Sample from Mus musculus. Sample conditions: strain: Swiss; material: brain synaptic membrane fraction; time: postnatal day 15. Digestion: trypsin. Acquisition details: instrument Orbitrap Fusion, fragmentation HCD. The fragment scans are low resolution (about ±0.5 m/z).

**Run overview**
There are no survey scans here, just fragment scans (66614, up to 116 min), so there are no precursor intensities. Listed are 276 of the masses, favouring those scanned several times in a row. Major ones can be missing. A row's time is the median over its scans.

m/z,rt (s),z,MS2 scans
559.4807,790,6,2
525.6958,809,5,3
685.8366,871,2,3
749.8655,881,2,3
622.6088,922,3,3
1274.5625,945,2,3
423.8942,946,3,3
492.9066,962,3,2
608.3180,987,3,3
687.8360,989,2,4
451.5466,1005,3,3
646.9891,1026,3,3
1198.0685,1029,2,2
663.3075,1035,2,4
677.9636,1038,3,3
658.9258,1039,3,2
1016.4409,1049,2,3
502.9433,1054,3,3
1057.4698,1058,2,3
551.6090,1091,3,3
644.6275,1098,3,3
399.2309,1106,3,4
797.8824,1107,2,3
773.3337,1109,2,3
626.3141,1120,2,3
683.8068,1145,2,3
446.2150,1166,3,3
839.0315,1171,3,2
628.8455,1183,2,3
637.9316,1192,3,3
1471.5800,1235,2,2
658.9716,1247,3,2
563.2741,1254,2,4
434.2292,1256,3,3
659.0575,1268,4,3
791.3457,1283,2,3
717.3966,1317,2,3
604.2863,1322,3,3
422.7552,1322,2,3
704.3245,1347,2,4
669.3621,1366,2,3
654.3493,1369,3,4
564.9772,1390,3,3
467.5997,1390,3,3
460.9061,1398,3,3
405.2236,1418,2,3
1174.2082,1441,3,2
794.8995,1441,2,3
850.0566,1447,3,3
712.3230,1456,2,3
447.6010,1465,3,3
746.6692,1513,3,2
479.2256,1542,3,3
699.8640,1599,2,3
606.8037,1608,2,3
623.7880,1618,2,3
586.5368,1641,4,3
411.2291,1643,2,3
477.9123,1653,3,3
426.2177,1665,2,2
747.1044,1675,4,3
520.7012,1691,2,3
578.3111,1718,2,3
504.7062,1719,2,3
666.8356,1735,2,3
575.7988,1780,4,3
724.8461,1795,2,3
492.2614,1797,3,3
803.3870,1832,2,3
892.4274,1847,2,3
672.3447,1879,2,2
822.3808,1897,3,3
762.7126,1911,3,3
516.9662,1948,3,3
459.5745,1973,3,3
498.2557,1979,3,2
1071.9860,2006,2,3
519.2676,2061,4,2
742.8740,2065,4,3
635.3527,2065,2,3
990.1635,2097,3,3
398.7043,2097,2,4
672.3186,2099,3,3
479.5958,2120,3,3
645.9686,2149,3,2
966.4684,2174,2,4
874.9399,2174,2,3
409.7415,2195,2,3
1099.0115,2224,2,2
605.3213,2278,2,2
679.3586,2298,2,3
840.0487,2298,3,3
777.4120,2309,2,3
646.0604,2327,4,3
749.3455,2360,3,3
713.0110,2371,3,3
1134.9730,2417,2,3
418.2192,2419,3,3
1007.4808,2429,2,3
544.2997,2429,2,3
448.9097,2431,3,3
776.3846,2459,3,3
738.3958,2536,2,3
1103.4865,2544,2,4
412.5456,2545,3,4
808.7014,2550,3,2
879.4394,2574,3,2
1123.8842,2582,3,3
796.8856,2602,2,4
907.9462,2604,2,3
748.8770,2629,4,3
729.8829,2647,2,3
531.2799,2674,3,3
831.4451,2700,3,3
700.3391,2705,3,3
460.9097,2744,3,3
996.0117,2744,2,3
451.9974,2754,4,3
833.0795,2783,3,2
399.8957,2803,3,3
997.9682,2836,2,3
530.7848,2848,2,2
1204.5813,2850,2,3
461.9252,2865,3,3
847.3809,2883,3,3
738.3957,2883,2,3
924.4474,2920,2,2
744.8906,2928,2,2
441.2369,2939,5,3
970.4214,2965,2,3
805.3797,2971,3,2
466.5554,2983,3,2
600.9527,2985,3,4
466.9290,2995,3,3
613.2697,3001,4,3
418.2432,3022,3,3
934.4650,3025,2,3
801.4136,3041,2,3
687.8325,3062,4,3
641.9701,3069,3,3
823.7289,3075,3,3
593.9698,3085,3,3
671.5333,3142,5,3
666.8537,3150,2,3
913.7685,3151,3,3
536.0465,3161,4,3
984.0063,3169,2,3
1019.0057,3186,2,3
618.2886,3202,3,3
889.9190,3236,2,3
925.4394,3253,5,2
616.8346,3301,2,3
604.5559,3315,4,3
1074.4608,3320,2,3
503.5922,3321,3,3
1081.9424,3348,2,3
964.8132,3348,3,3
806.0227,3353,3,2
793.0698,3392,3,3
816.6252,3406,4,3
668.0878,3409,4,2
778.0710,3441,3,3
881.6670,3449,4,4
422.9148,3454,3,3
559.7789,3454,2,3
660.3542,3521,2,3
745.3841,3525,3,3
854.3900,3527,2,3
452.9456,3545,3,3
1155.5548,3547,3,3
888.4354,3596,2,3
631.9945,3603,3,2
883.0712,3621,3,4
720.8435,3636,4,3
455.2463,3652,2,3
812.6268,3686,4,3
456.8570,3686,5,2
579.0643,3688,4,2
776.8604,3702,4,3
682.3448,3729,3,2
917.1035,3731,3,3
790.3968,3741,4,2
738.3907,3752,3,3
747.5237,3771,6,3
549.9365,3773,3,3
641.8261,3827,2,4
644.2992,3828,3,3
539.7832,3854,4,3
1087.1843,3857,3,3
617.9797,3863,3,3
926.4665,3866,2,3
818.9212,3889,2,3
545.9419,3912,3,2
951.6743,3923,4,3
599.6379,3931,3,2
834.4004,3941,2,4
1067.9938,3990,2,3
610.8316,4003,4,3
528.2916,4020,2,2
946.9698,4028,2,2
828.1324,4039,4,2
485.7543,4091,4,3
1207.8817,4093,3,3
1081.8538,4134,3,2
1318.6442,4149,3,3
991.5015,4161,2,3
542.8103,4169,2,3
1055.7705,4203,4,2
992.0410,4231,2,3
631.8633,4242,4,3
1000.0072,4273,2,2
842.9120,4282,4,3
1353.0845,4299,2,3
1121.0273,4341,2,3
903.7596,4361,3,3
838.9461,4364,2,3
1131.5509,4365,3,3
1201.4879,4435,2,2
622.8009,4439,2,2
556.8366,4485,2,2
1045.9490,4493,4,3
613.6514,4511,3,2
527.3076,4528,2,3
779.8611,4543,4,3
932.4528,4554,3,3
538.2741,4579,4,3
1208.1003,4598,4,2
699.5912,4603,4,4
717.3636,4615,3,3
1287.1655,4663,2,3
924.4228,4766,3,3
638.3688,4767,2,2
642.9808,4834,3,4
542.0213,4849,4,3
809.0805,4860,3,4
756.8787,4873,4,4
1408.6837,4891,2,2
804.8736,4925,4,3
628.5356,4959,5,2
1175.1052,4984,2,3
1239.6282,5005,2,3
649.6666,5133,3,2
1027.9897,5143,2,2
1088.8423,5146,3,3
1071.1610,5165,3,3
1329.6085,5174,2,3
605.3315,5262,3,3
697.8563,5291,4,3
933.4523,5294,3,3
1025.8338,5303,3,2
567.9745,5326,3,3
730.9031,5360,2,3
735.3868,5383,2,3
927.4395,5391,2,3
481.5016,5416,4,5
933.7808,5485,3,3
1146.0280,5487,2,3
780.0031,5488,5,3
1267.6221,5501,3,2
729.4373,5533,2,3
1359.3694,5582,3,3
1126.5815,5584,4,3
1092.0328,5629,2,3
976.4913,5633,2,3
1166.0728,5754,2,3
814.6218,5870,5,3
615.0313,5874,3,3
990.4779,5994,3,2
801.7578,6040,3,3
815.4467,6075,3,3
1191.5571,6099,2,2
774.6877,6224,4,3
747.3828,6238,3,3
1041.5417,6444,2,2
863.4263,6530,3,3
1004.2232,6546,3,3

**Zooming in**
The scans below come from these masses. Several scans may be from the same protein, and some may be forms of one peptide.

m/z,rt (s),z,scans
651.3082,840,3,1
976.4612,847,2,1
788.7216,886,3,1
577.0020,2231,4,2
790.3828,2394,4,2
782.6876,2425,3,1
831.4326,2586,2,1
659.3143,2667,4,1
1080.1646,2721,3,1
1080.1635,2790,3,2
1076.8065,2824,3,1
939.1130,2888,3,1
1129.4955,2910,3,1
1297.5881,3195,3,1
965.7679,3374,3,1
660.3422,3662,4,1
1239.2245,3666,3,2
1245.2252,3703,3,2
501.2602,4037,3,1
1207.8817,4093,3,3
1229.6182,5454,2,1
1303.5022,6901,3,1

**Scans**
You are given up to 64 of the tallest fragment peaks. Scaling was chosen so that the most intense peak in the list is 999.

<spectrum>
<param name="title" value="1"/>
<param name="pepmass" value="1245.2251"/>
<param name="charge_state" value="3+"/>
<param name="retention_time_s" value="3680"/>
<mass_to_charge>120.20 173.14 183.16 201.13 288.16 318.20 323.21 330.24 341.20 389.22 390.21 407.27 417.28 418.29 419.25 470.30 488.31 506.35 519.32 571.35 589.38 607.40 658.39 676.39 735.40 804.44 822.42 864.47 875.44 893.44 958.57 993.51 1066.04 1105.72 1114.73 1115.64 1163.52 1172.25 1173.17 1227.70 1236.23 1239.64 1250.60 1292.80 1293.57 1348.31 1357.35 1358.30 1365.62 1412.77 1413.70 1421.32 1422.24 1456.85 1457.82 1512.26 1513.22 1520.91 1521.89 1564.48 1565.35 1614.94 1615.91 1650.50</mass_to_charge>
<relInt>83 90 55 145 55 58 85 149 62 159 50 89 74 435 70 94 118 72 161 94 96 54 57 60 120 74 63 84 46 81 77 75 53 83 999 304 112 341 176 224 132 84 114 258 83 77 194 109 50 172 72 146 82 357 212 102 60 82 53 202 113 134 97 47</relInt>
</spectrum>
Rank 1: VTFSATSQAQELQDPSQHSYYDSGLEESETPSSK
How sure: confident
Lower-ranked matches: none
Fragment assignments: y20^2 = 1114.73, y4 = 418.29, y26^2 = 1456.85, y21^2 = 1172.25, y23^2 = 1292.80, y28^2 = 1564.48, y24^2 = 1357.35, y5 = 519.32, b3-H2O = 330.24, y25^2 = 1421.32, b2 = 201.13, y29^2 = 1614.94, y22^2 = 1236.23, y7 = 735.40, b5-H2O = 488.31, y12 = 1250.60, y11 = 1163.52, b6-H2O = 589.38, a2 = 173.14, a4 = 407.27, y8 = 864.47, precursor-H2O^3 = 1239.64, y20-H2O^2 = 1105.72, immonium F = 120.20, y27^2 = 1520.91, b9 = 893.44, y17^2 = 958.57, y24-H2O^2 = 1348.31, y9 = 993.51, b4-H2O = 417.28, b8-H2O = 804.44, b5 = 506.35, y4 isotope = 419.25, b8 = 822.42, b7-H2O = 676.39, b2-H2O = 183.16, b6 = 607.40, y19^2 = 1066.04, y13 = 1365.62, y30^2 = 1650.50, b9-H2O = 875.44

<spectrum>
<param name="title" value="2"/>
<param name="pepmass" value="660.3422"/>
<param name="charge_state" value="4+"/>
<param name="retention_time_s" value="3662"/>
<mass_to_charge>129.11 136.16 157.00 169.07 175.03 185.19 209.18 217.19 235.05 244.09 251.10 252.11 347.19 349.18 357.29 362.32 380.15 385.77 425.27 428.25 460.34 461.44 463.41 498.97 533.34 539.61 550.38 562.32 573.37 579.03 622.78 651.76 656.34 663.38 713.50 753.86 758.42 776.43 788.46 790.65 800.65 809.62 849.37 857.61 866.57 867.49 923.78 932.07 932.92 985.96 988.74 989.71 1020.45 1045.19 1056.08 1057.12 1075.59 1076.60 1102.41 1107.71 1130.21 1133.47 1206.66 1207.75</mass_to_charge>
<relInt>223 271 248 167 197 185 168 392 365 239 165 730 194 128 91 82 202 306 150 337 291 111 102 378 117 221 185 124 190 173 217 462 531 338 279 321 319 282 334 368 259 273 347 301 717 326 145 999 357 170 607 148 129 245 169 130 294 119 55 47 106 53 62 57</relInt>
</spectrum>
Rank 1: NHQGLLLMDTTFRDAHQSLLATR
How sure: confident
Lower-ranked matches: none
Fragment assignments: y16^2 = 932.07, b2 = 252.11, y15^2 = 866.57, y17^2 = 988.74, y9^2 = 498.97, b2-NH3 = 235.05, b6 = 663.38, y7 = 788.46, y20^3 = 753.86, y13^2 = 758.42, b15^2 = 857.61, y4 = 460.34, b7 = 776.43, y18^2 = 1045.19, b3 = 380.15, y1 = 175.03, y3 = 347.19, y5 = 573.37, b5 = 550.38, b10^2 = 562.32, y4 isotope = 461.44, y20^2 = 1130.21, y8^2 = 463.41, b11-H2O = 1206.66, b11-H2O isotope = 1207.75

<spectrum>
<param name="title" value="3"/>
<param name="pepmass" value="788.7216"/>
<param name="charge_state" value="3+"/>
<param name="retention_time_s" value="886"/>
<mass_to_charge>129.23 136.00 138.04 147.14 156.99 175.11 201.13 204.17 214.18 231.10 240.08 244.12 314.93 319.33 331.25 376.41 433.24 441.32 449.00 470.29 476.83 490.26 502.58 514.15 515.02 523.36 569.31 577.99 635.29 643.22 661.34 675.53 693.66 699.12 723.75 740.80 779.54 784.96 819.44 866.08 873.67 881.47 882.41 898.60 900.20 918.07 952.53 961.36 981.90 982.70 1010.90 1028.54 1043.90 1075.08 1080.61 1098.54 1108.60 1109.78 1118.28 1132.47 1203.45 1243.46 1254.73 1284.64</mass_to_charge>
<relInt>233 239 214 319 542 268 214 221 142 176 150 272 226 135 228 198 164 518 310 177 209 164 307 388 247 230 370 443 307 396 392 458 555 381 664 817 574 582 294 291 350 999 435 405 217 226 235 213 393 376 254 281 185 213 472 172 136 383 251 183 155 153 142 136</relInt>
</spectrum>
Rank 1: EQVRQEQEAGEGAAPPREPSAK
How sure: probable
Lower-ranked matches: none
Fragment assignments: y8 = 881.47, y11 = 1080.61, y8 isotope = 882.41, b7 = 898.60, b11^2 = 643.22, b18^2 = 981.90, b21^2 = 1109.78, y1 = 147.14, y21^2 = 1118.28, y9 = 952.53, y2-NH3 = 201.13, y9^2 = 476.83, b9 = 1098.54, b2-H2O = 240.08, b11 = 1284.64

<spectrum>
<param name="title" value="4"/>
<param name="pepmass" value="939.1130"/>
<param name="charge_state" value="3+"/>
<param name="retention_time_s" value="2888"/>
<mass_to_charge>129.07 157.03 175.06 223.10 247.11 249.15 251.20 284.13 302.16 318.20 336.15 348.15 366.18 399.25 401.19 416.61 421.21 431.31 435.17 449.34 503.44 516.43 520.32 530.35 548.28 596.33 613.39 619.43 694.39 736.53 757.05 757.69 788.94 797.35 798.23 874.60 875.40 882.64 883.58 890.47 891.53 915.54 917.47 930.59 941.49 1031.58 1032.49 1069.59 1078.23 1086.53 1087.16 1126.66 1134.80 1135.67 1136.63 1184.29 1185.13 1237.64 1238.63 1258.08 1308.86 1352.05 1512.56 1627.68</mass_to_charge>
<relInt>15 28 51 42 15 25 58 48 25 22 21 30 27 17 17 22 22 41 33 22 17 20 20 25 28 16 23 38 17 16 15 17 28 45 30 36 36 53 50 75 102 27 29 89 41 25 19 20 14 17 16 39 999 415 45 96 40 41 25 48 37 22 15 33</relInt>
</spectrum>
Rank 1: LSTFVPYQDRGGQEPAGAGSPSPPEDR
How sure: probable
Lower-ranked matches: none
Fragment assignments: y22^2 = 1134.80, y23^2 = 1184.29, y1 = 175.06, b3-H2O = 284.13, y7 = 797.35, y9 = 941.49, b4-H2O = 431.31, y13 = 1237.64, y13^2 = 619.43, y1-H2O = 157.03, b5 = 548.28, y13 isotope = 1238.63, b3 = 302.16, b5-H2O = 530.35, y5 = 613.39, b4 = 449.34, a4 = 421.21, a5 = 520.32

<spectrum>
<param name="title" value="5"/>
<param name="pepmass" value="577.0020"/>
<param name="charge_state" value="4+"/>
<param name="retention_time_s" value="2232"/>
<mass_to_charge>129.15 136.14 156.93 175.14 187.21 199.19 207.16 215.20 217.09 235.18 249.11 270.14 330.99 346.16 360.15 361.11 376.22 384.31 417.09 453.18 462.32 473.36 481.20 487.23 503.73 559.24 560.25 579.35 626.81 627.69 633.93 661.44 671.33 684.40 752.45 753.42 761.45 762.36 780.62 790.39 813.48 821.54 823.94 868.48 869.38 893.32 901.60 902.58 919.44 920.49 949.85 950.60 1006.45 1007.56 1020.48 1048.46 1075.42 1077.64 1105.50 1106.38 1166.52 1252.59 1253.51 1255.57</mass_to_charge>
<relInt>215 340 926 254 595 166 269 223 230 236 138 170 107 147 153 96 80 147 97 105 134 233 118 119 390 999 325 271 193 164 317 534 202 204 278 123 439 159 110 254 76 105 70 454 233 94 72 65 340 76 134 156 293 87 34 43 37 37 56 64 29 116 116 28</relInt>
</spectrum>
Rank 1: VSAFDSNDSNSEDSSFLEAQR
How sure: possible
Lower-ranked matches: none
Fragment assignments: b2 = 187.21, a6 = 579.35, y1 = 175.14, y16^2 or b17-H2O^2 = 893.32, b11-H2O = 1106.38, b10-NH3 = 1020.48

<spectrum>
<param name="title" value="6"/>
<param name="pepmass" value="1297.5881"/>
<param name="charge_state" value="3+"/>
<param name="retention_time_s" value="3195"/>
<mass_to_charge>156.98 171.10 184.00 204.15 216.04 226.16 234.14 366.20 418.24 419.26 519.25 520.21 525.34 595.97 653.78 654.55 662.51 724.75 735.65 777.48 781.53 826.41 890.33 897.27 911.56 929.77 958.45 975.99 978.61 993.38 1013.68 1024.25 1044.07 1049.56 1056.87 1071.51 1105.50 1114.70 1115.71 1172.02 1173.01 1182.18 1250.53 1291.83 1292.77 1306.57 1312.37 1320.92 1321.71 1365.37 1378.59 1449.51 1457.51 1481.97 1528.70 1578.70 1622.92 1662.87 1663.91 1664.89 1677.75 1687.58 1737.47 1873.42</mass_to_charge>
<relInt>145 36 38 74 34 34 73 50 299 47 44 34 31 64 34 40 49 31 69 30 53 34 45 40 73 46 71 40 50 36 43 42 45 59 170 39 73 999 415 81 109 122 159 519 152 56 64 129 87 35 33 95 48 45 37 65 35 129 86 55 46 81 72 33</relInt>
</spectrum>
Rank 1: RVTFSATSQAQELQ[+0.9840]DPSQHSYYDSGLEESETPSSK
How sure: possible
Lower-ranked matches: RVTFSATSQAQELQDPSQ[+0.9840]HSYYDSGLEESETPSSK - unlikely
Fragment assignments (first sequence): y20^2 = 1114.70, precursor-H2O^3 = 1291.83, y4 = 418.24, b19^2 or y19-H2O^2 = 1056.87, y12 = 1250.53, b23^2 = 1320.92, b21^2 = 1182.18, b21-H2O^2 or y32-H2O^3 = 1173.01, b26^2 = 1449.51, y21^2 = 1172.02, y2 = 234.14, y20-H2O^2 = 1105.50, b31^2 = 1737.47, y17^2 = 958.45, b28^2 = 1578.70, b10 = 1049.56, b12 = 1306.57, b9 = 978.61, b6 = 662.51, y4 isotope = 419.26, b30-H2O^2 = 1677.75, y5 = 519.25, y14 = 1528.70, y9 = 993.38, b12^2 = 653.78, b10^2 = 525.34

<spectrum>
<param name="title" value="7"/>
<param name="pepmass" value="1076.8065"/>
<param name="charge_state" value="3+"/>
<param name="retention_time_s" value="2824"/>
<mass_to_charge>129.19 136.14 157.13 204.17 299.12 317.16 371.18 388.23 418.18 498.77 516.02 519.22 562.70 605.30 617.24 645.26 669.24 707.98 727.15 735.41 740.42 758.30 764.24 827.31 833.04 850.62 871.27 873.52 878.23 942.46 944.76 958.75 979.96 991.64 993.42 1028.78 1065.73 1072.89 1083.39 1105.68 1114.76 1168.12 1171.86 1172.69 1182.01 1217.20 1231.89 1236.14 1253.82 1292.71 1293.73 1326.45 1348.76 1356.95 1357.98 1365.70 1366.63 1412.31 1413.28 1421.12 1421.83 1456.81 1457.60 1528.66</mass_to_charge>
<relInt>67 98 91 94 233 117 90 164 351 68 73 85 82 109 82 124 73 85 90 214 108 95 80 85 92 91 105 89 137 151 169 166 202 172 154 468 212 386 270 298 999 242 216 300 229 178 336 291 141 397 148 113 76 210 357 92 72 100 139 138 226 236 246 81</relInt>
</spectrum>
Against scan 1, the neutral mass is about 505.26 Da lighter. Shared peaks include that scan's y17^2, y20^2, y21^2, y22^2, y23^2, y24^2, y25^2 and y26^2. Moved by the same mass: that scan's b8 to 317.16 (b3 here), b9 to 388.23 (b4 here).
Rank 1: TSQAQELQDPSQHSYYDSGLEESETPSSK
How sure: confident
Lower-ranked matches: none
Fragment assignments: y20^2 = 1114.76, y23^2 = 1292.71, y4 = 418.18, y20-H2O^2 = 1105.68, y22^2 = 1236.14, y26^2 = 1456.81, b3-H2O = 299.12, y21^2 = 1171.86, y7 = 735.41, y24^2 = 1356.95, y17^2 = 958.75, b4 = 388.23, y9 = 993.42, y25^2 = 1421.12, b6 = 645.26, b3 = 317.16, b7-H2O = 740.42, y25-H2O^2 = 1412.31, immonium Y = 136.14, b7 = 758.30, y13 = 1365.70, b4-NH3 = 371.18, y5 = 519.22, y14 = 1528.66, b5 = 516.02, y13 isotope = 1366.63, y1-H2O = 129.19

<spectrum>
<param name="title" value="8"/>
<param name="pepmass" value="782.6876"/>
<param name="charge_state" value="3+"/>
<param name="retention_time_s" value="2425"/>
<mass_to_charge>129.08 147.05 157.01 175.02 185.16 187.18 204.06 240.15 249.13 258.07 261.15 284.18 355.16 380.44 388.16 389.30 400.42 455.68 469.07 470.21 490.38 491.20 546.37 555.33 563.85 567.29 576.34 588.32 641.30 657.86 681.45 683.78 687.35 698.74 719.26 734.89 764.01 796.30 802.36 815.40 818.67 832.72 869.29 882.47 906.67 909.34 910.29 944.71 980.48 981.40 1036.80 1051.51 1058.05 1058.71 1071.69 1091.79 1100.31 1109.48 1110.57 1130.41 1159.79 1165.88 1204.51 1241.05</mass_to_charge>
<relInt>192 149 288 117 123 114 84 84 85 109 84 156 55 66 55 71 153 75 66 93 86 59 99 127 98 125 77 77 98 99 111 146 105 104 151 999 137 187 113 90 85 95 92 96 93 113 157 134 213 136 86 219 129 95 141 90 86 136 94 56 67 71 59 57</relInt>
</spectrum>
Rank 1: SDEHPDLDAEQEALDNPSVHK
How sure: confident
Lower-ranked matches: none
Fragment assignments: y9 = 980.48, y1-H2O = 129.08, y7 = 796.30, y2 = 284.18, b13^2 or y13^2 = 719.26, y1 = 147.05, b12^2 or y12^2 = 683.78, y9 isotope = 981.40, y10 or b10 = 1109.48, b10^2 or y10^2 = 555.33, y5 = 567.29, a2 = 175.02, b8 = 909.34, y6 = 681.45, b10-H2O^2 or y10-H2O^2 = 546.37, y4 = 470.21, b20^2 = 1100.31, b4 = 469.07, y20^2 = 1130.41

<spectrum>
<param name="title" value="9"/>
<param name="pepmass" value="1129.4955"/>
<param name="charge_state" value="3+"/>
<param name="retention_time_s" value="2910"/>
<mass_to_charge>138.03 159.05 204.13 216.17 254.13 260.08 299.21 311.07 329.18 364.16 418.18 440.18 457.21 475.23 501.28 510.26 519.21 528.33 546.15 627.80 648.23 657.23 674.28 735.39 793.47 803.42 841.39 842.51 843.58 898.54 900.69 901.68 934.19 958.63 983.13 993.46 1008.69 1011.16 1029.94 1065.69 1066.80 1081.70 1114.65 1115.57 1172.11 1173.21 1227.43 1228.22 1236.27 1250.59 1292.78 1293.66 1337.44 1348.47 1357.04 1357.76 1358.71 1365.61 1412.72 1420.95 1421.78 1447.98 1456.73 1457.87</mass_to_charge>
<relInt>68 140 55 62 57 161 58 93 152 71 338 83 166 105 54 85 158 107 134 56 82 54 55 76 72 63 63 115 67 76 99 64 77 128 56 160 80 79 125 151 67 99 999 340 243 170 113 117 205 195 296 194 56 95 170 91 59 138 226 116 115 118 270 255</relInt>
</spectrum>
Relative to scan 7, the neutral mass is about 158.07 Da heavier. The peaks in common include that scan's y17^2, y20^2, y21^2, y22^2, y23^2, y24^2, y25^2 and y26^2. Moved by the same mass: that scan's b3 to 475.23 (b5 here), b4 to 546.15 (b6 here), b5 to 674.28 (b7 here), b6 to 803.42 (b8 here).
Rank 1: SATSQAQELQDPSQHSYYDSGLEESETPSSK
How sure: confident
Lower-ranked matches: none
Fragment assignments: y20^2 = 1114.65, y4 = 418.18, y23^2 = 1292.78, y26^2 = 1456.73, y21^2 = 1172.11, y22^2 = 1236.27, y12 = 1250.59, y24^2 = 1357.04, b5-H2O = 457.21, b3 = 260.08, y9 = 993.46, y5 = 519.21, b4-H2O = 329.18, b2 = 159.05, y13 = 1365.61, b6 = 546.15, y17^2 = 958.63, y25^2 = 1420.95, b5 = 475.23, y6 = 648.23, b9-H2O = 898.54, y7 = 735.39, b8 = 803.42, y2-H2O = 216.17, b7 = 674.28, y5-H2O = 501.28, b7-NH3 = 657.23

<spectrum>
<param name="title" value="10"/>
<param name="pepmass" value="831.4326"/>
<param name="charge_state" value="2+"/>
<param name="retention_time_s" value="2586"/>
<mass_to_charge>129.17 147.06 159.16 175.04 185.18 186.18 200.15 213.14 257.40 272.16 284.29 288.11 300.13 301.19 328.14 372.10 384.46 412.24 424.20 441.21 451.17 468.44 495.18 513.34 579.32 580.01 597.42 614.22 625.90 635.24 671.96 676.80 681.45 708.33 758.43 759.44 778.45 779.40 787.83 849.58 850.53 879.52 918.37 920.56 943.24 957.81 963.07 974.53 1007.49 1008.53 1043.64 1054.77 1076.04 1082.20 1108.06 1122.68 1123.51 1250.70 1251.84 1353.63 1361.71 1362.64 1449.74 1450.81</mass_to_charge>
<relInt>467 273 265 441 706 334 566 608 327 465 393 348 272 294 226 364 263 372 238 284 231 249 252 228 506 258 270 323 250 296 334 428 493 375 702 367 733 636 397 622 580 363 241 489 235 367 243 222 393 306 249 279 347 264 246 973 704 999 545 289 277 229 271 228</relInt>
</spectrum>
Rank 1: VLAQQDSAAAQQYIR
How sure: confident
Lower-ranked matches: none
Fragment assignments: y11 = 1250.70, y10 = 1122.68, y6 = 778.45, a2 = 185.18, y10 isotope = 1123.51, y7 = 849.58, b2 = 213.14, y11 isotope = 1251.84, y4 = 579.32, y8 = 920.56, y1 = 175.04, y9 = 1007.49, b3 = 284.29, b4 = 412.24, y2 = 288.11, y9 isotope = 1008.53, y12-NH3 = 1361.71, y13 = 1449.74, a4 = 384.46, y11^2 = 625.90, y3 = 451.17, y12-NH3 isotope = 1362.64, y13 isotope = 1450.81

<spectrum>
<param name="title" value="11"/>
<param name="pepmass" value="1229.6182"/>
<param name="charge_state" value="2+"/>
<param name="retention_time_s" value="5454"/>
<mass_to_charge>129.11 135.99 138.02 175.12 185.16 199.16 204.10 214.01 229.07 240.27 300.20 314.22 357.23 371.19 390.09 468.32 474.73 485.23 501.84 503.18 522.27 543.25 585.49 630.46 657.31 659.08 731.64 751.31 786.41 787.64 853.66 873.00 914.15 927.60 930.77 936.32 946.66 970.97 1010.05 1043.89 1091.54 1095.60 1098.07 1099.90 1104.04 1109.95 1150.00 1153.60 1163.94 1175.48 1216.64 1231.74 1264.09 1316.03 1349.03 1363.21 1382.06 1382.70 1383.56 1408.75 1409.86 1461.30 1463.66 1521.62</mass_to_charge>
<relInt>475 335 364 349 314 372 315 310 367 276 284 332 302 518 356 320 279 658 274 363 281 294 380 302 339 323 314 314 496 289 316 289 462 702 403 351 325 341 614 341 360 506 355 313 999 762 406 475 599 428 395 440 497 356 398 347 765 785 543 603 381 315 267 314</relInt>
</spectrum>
Rank 1: unknown

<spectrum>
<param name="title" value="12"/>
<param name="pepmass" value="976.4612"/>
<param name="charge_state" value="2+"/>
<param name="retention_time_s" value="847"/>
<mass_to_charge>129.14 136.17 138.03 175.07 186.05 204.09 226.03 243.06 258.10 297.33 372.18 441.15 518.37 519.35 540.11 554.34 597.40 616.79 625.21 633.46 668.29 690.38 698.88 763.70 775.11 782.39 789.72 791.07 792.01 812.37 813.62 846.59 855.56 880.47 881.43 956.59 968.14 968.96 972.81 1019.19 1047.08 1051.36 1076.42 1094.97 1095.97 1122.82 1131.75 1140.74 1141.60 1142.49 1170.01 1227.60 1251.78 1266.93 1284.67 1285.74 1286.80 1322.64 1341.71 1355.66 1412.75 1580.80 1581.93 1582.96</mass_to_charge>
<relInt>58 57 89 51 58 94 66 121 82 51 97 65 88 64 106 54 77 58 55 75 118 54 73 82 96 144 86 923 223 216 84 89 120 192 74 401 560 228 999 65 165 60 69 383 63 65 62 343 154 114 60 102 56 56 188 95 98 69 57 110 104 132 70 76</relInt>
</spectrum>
Rank 1: GGQEPAGAGSPSPPEDRNTK
How sure: confident
Lower-ranked matches: none
Fragment assignments: y16^2 = 791.07, y8 = 956.59, y10 = 1140.74, b10 = 812.37, y12 = 1284.67, y10 isotope = 1141.60, y16 = 1580.80, b3 = 243.06, y17^2 = 855.56, b8 = 668.29, y13 = 1355.66, b6 = 540.11, y14 = 1412.75, y11 = 1227.60, b4 = 372.18, y12 isotope = 1285.74, y17-H2O^2 = 846.59, y4 = 518.37, b7 = 597.40, y5 = 633.46, y16 isotope = 1581.93, b13-NH3 = 1076.42, b3-NH3 = 226.03, a5 = 441.15, y1-H2O = 129.14

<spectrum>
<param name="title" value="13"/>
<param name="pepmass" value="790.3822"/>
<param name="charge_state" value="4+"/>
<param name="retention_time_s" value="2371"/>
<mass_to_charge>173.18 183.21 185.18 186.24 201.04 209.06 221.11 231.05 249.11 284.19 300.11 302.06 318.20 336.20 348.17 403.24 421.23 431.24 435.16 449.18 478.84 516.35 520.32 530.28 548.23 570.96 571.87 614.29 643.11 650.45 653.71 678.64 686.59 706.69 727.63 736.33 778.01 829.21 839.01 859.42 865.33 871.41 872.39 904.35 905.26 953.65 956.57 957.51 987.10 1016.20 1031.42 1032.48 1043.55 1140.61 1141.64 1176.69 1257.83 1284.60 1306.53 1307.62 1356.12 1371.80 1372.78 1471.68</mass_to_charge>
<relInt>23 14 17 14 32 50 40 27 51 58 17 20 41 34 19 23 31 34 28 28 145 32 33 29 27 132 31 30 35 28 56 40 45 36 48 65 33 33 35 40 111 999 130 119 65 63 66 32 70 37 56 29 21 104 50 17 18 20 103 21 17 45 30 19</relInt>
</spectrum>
Compared with scan 4, the neutral mass is about 343.18 Da heavier. Recurring here: that scan's b3, b4 and b5. Shifted by that mass, divided by the ion's charge: that scan's y5 to 956.57 (y8 here), y7 to 1140.61 (y10 here), y9 to 1284.60 (y12 here), y22^2 to 1306.53 (y25^2 here).
Rank 1: LSTFVPYQDRGGQEPAGAGSPSPPEDRNTK
How sure: confident
Lower-ranked matches: none
Fragment assignments: y25^3 = 871.41, y8^2 = 478.84, y10^2 or y17^3 = 570.96, y26^3 = 904.35, y10 = 1140.61, y25^2 = 1306.53, y8 = 956.57, b3-H2O = 284.19, y10 isotope = 1141.64, y7 = 859.42, b4-H2O = 431.24, y8 isotope = 957.51, b2 = 201.04, y11^2 = 614.29, b5-H2O = 530.28, b4 = 449.18, b5 = 548.23, a2 = 173.18, y9 = 1043.55, b3 = 302.06, y12 = 1284.60

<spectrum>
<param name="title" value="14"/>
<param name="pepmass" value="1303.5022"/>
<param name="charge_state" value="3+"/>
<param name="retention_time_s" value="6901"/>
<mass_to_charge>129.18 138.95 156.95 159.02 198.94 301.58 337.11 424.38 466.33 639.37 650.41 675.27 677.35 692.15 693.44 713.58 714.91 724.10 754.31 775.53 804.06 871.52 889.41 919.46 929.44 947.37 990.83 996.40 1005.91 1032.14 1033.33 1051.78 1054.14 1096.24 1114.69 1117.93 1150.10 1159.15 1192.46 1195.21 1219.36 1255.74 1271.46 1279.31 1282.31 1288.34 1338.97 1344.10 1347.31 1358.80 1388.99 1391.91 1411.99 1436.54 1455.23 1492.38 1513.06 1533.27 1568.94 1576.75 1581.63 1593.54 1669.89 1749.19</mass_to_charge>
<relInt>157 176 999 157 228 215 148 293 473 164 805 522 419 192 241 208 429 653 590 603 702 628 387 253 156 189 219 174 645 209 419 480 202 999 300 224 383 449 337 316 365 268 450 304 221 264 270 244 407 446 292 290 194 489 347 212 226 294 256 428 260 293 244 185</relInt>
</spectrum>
Rank 1: no reliable match

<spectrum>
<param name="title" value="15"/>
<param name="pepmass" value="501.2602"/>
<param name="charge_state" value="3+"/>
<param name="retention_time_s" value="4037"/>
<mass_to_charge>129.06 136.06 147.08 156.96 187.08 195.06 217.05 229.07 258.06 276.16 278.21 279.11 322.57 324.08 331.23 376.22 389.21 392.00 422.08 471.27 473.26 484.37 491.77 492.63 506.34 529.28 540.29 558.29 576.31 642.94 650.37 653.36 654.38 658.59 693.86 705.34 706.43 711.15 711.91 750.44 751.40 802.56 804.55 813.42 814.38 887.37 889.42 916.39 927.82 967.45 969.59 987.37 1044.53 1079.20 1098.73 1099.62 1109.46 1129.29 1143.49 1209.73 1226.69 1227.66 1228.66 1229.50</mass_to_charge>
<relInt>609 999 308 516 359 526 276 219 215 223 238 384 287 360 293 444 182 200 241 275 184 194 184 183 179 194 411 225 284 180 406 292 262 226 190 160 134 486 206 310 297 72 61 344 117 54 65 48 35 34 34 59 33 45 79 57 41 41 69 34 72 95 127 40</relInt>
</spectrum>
Rank 1: no peptide assigned

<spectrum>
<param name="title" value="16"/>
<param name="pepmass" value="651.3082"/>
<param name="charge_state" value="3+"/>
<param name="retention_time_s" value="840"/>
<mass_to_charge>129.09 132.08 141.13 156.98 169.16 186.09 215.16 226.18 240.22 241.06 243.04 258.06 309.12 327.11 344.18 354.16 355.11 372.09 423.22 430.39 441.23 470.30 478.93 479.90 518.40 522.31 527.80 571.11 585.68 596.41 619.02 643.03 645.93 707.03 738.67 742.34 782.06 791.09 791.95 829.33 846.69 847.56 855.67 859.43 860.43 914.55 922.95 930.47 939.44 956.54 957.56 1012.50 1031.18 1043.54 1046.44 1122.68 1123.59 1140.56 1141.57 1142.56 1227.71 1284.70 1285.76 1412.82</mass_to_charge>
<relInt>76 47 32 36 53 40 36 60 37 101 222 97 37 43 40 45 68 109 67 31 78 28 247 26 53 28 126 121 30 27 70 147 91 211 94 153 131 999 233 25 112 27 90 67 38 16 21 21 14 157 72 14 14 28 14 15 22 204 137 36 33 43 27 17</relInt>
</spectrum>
Same neutral mass as scan 12, in a different charge state and at about the same time. Shared peaks include scan 12's y4, y8, y10, y11, y12, y14, y16^2 and y17^2.
Rank 1: GGQEPAGAGSPSPPEDRNTK
How sure: confident
Lower-ranked matches: none
Fragment assignments: y16^2 = 791.09, y8^2 = 478.93, b3 = 243.04, y14^2 = 707.03, y10 = 1140.56, y8 = 956.54, y15^2 = 742.34, y12^2 = 643.03, y10 isotope = 1141.57, y16-H2O^2 = 782.06, y16^3 = 527.80, y10^2 = 571.11, y17-H2O^2 or y17-NH3^2 = 846.69, b4 = 372.09, y17^2 = 855.67, a5 = 441.23, y1-H2O = 129.09, y8 isotope = 957.56, b4-NH3 = 355.11, y7 = 859.43, y4 = 518.40, b4-H2O = 354.16, y12 = 1284.70, y7 isotope = 860.43, a3 = 215.16, y11 = 1227.71, y7^2 = 430.39, y9 = 1043.54, y12 isotope = 1285.76, y10-NH3 = 1123.59, y14 = 1412.82

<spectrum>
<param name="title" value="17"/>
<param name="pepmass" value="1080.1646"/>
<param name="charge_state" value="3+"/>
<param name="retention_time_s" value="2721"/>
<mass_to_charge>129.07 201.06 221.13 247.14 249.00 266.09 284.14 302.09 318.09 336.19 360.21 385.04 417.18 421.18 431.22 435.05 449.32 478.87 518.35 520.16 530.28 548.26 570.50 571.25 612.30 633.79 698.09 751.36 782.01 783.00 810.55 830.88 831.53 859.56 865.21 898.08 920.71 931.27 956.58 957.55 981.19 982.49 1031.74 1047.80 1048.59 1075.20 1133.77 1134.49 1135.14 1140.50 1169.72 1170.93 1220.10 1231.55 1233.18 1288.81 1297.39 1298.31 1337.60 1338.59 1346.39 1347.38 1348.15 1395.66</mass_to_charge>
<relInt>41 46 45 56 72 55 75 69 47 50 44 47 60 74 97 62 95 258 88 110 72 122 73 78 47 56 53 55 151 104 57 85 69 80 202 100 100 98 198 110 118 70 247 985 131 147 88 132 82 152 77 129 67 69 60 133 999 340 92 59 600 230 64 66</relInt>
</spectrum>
Relative to scan 13, this peptide measures about 79.97 Da heavier. The peaks in common include that scan's b2, b3, b4, b5, y8, y8^2 and y10. Moved by the same mass, divided by the ion's charge: scan 13's y25^2 to 1346.39.
Rank 1: LSTFVPYQDRGGQEPAGAGS[+79.9663]PSPPEDRNTK
How sure: likely
Lower-ranked matches: none
Fragment assignments: y24^2 = 1297.39, precursor-H3PO4^3 = 1047.80, y25^2 = 1346.39, y8^2 = 478.87, b29^3 = 1031.74, y8 = 956.58, y10 = 1140.50, y16-H3PO4^2 or y15^2 = 782.01, y24-H2O^2 = 1288.81, b5 = 548.26, y8 isotope = 957.55, y25^3 or y26-H3PO4^3 = 898.08, b4-H2O = 431.22, b4 = 449.32, y13-H3PO4 = 1337.60, y4 = 518.35, y16^2 = 830.88, y7 or y24-H2O^3 = 859.56, b3-H2O = 284.14, b5-H2O = 530.28, b3 = 302.09, y26^2 = 1395.66, y13-H3PO4 isotope = 1338.59, y12-H3PO4^2 = 633.79, y14-H3PO4^2 = 698.09, b2 = 201.06, y1-H2O = 129.07

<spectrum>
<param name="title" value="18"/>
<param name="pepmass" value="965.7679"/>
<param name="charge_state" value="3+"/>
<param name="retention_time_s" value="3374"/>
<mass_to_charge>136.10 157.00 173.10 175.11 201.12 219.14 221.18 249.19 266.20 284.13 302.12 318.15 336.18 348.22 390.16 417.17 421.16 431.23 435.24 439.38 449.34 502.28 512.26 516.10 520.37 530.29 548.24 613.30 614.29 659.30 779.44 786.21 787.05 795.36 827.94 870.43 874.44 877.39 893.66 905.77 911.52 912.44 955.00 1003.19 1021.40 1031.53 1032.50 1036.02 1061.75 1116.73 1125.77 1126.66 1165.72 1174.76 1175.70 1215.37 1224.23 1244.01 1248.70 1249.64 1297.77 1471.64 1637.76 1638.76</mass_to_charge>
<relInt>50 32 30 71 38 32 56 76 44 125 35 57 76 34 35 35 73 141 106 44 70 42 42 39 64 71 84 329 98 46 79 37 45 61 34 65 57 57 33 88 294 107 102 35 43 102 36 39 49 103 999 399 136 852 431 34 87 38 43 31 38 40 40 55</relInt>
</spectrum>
Compared with scan 4, the neutral mass is about 79.96 Da heavier. Shared peaks include that scan's b3, b4, b5, y1 and y5. Shifted by that mass, divided by the ion's charge: scan 4's y7 to 877.39, y9 to 1021.40, y13^2 to 659.30, y22^2 to 1174.76, y23^2 to 1224.23.
Rank 1: LSTFVPYQDRGGQEPAGAGSPS[+79.9663]PPEDR
How sure: probable
Lower-ranked matches: none
Fragment assignments: y21^2 or y22-H3PO4^2 = 1125.77, y22^2 = 1174.76, y5 = 613.30, b4-H2O = 431.23, y22-H2O^2 = 1165.72, b3-H2O = 284.13, y5 isotope = 614.29, y23^2 = 1224.23, b5 = 548.24, b5-H2O = 530.29, y1 = 175.11, b4 = 449.34, y7 = 877.39, immonium Y = 136.10, y13^2 = 659.30, y7^2 = 439.38, y9 = 1021.40, y24-H3PO4^2 = 1248.70, y4 = 516.10, y24^2 = 1297.77, b2 = 201.12, b3 = 302.12, y7-H3PO4^2 = 390.16, a2 = 173.10

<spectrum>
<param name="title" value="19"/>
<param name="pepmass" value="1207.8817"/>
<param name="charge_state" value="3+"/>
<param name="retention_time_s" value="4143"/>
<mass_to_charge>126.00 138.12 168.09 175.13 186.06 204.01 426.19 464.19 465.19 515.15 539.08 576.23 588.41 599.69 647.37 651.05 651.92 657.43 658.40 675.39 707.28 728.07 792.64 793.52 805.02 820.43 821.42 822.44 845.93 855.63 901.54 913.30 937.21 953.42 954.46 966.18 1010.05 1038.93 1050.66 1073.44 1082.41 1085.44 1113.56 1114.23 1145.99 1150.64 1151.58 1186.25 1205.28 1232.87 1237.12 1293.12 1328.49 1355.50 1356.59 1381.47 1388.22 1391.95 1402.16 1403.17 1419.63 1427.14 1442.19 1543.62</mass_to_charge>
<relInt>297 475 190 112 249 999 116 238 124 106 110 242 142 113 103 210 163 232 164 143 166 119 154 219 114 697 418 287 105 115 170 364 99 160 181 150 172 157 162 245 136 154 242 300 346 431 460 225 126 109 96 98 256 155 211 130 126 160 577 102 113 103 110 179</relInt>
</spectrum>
Rank 1: HQVVQDLPPANTFVGTGDTTSTGSEQ[+0.9840]YSDYSYR
How sure: likely
Lower-ranked matches: none
Fragment assignments: b7 = 820.43, b7 isotope = 821.42, b4 = 464.19, b12^2 = 651.05, y13 = 1543.62, y18^2 = 1010.05, b6 = 707.28, y7 = 953.42, y11 = 1355.50, b10 = 1085.44, y4 = 588.41, y8 = 1082.41, y1 = 175.13

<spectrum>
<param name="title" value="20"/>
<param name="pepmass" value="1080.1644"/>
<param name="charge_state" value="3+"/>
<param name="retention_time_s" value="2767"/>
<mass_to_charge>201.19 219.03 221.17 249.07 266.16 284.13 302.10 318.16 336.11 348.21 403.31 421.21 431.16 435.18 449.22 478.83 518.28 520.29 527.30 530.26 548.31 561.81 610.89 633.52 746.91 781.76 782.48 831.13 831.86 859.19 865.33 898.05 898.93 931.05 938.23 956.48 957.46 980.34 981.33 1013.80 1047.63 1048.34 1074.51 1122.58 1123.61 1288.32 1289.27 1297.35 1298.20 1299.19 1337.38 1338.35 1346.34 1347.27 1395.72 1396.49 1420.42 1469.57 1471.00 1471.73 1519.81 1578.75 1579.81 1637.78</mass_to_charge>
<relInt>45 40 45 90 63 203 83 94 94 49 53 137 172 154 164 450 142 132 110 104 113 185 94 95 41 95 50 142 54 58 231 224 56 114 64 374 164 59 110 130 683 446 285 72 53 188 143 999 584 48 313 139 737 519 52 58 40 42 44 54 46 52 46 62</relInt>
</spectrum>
Against scan 13, the neutral mass is about 79.97 Da heavier. Recurring here: scan 13's b2, b3, b4, b5, y8 and y8^2. Moved by the same mass, divided by the ion's charge: scan 13's y25^2 to 1346.34, y25^3 to 898.05, y26^3 to 931.05.
Rank 1: LSTFVPYQDRGGQEPAGAGSPS[+79.9663]PPEDRNTK
How sure: probable
Lower-ranked matches: none
Fragment assignments: y24^2 or y25-H3PO4^2 = 1297.35, y25^2 = 1346.34, precursor-H3PO4^3 = 1047.63, y8^2 = 478.83, y8 = 956.48, precursor-H2O^3 = 1074.51, y25^3 = 898.05, b3-H2O = 284.13, y10-H3PO4^2 = 561.81, b4-H2O = 431.16, b4 = 449.22, y8 isotope = 957.46, y4 = 518.28, y16^2 = 831.13, a5 = 520.29, y28^3 = 1013.80, y26^3 = 931.05, b5 = 548.31, b5-H2O = 530.26, y10^2 = 610.89, b3 = 302.10, y10-H3PO4 = 1122.58, b18^2 = 938.23, y26^2 = 1395.72, b14 = 1578.75, b14 isotope = 1579.81, y28^2 = 1519.81, b2 = 201.19, y28-H3PO4^2 = 1471.00, y27^2 = 1469.57, y14^2 = 746.91, y27-H3PO4^2 = 1420.42

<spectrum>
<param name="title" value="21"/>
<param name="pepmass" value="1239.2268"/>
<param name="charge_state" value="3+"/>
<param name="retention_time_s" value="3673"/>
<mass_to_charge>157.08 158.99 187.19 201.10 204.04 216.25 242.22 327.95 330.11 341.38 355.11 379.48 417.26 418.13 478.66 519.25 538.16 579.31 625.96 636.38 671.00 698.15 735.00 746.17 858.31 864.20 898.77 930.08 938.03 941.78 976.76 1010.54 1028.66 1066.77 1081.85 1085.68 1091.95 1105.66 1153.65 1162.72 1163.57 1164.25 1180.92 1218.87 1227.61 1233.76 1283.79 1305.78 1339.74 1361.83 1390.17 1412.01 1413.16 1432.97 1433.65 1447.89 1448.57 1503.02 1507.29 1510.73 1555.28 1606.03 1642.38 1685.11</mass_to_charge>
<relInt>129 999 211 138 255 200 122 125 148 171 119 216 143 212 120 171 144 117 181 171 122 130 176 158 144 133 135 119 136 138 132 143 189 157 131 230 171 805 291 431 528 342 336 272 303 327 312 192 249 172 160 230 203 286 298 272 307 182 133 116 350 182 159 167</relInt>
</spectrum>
Relative to scan 1, the neutral mass is about 17.99 Da lighter. Recurring here: that scan's b2, y4, y5, y8 and y11. Shifted by that mass, divided by the ion's charge: that scan's y20^2 to 1105.66, y23^2 to 1283.79, y25^2 to 1412.01, y26^2 to 1447.89, y28^2 to 1555.28.
Rank 1: VTFSATSQAQELQDPSQHSYYD[-18.0106]SGLEESETPSSK
How sure: possible
Lower-ranked matches: VTFSATSQAQELQDPSQHSYYDS[-18.0106]GLEESETPSSK - unlikely; VTFSATSQAQELQDPS[-18.0106]QHSYYDSGLEESETPSSK - unlikely; VTFSATSQAQELQDPSQHS[-18.0106]YYDSGLEESETPSSK - unlikely
Fragment assignments (first sequence): y20^2 = 1105.66, y11 = 1163.57, y21^2 = 1162.72, y28^2 = 1555.28, b22^2 = 1233.76, y23^2 = 1283.79, y26^2 = 1447.89, y25^2 = 1412.01, y4 = 418.13, b24^2 = 1305.78, y29^2 = 1606.03, y12^2 = 625.96, y5 = 519.25, y31^2 = 1685.11, b3-H2O = 330.11, b4-H2O = 417.26, y25^3 = 941.78, b2 = 201.10, y8 = 864.20, a6 = 579.31, y14 = 1510.73

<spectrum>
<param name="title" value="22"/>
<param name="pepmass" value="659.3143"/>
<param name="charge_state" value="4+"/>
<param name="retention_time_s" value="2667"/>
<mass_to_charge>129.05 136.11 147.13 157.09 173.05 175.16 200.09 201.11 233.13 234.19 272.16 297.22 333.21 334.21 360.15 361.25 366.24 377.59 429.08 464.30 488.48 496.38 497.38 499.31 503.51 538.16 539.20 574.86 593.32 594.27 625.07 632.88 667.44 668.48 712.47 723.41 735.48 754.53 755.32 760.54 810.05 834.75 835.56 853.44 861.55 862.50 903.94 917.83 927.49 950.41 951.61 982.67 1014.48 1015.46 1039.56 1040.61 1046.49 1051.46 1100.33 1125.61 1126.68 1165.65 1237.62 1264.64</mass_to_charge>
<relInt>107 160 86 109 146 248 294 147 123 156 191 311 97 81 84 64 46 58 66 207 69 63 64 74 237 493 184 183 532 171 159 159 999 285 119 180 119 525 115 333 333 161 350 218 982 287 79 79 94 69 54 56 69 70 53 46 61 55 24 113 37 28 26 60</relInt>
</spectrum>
Rank 1: unidentified

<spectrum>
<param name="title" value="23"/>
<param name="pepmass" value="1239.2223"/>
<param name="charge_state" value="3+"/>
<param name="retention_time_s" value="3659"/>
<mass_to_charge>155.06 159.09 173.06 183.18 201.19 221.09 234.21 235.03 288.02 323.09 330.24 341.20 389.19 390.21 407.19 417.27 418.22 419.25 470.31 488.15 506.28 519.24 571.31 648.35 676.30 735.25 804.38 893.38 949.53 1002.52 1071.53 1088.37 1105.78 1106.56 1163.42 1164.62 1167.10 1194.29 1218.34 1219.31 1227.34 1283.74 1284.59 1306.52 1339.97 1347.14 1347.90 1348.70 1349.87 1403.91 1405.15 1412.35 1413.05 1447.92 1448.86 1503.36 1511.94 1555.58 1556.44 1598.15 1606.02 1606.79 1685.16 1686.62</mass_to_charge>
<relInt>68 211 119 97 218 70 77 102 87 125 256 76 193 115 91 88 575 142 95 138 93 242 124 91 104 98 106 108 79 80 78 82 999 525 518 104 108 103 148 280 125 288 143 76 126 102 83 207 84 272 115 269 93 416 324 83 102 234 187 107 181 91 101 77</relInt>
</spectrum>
Rank 1: VTFSATSQAQELQDPSQHSYYD[-18.0106]SGLEESETPSSK
How sure: unlikely
Lower-ranked matches: VTFSATSQAQELQDPSQHS[-18.0106]YYDSGLEESETPSSK - unlikely; VTFSATSQAQELQDPSQHSYYDS[-18.0106]GLEESETPSSK - unlikely; VTFSATSQAQELQDPS[-18.0106]QHSYYDSGLEESETPSSK - unlikely
Fragment assignments (first sequence): y20^2 = 1105.78, y4 = 418.22, y10 = 1106.56, y11 or y21^2 = 1163.42, y26^2 = 1447.92, y23^2 = 1283.74, y25^2 = 1412.35, b3-H2O = 330.24, y5 = 519.24, y28^2 = 1555.58, b2 = 201.19, y29^2 = 1606.02, y4 isotope = 419.25, y22^2 = 1227.34, a2 = 173.06, b9 = 893.38, b8-H2O = 804.38, b7-H2O or y18^3 = 676.30, y27^2 = 1511.94, y31^2 = 1685.16, y7 = 735.25, b2-H2O = 183.18, b5 = 506.28, a4 = 407.19, y6 = 648.35, b4-H2O = 417.27, y17^2 = 949.53, y2 = 234.21

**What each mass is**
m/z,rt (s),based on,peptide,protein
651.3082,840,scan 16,GGQEPAGAGSPSPPEDRNTK,Pcdh1
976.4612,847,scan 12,GGQEPAGAGSPSPPEDRNTK,Pcdh1
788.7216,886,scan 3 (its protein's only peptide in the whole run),EQVRQEQEAGEGAAPPREPSAK,Fbxo31 (rests on one peptide)
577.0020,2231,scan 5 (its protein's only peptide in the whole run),VSAFDSNDSNSEDSSFLEAQR (only a guess),"Trmt9b, if the peptide is right (rests on one peptide)"
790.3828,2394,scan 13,LSTFVPYQDRGGQEPAGAGSPSPPEDRNTK,Pcdh1
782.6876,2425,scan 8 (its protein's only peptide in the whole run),SDEHPDLDAEQEALDNPSVHK,Gtdc1 (rests on one peptide)
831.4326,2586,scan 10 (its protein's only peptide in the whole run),VLAQQDSAAAQQYIR,Tbc1d19 (rests on one peptide)
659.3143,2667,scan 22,unknown,-
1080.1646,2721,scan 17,LSTFVPYQDRGGQEPAGAGS[+79.9663]PSPPEDRNTK (uncertain),"Pcdh1, if the peptide is right"
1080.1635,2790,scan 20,LSTFVPYQDRGGQEPAGAGSPS[+79.9663]PPEDRNTK,Pcdh1
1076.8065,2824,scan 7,TSQAQELQDPSQHSYYDSGLEESETPSSK,Pcdh1
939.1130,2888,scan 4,LSTFVPYQDRGGQEPAGAGSPSPPEDR,Pcdh1
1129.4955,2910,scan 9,SATSQAQELQDPSQHSYYDSGLEESETPSSK,Pcdh1
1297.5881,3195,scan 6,RVTFSATSQAQELQ[+0.9840]DPSQHSYYDSGLEESETPSSK (site uncertain),Pcdh1
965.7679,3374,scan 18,LSTFVPYQDRGGQEPAGAGSPS[+79.9663]PPEDR,Pcdh1
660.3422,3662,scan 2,NHQGLLLMDTTFRDAHQSLLATR,Pc
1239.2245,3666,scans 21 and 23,VTFSATSQAQELQDPSQHSYYD[-18.0106]SGLEESETPSSK (site uncertain),Pcdh1
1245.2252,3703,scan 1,VTFSATSQAQELQDPSQHSYYDSGLEESETPSSK,Pcdh1
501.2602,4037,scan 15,unknown,-
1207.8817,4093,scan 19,HQVVQDLPPANTFVGTGDTTSTGSEQ[+0.9840]YSDYSYR (uncertain),"Pcdh1, if the peptide is right"
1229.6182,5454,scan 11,unknown,-
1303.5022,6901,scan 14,unknown,-

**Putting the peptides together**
- Scans 1, 4, 6, 7, 9, 12, 13, 16, 18, 20 and 21: 7 peptides of Protocadherin 1 (Pcdh1, F7BJK1). These scans cover residues 877-911 and 991-1020 of its 1077 residues. Scans 17, 19 and 23 may belong here too.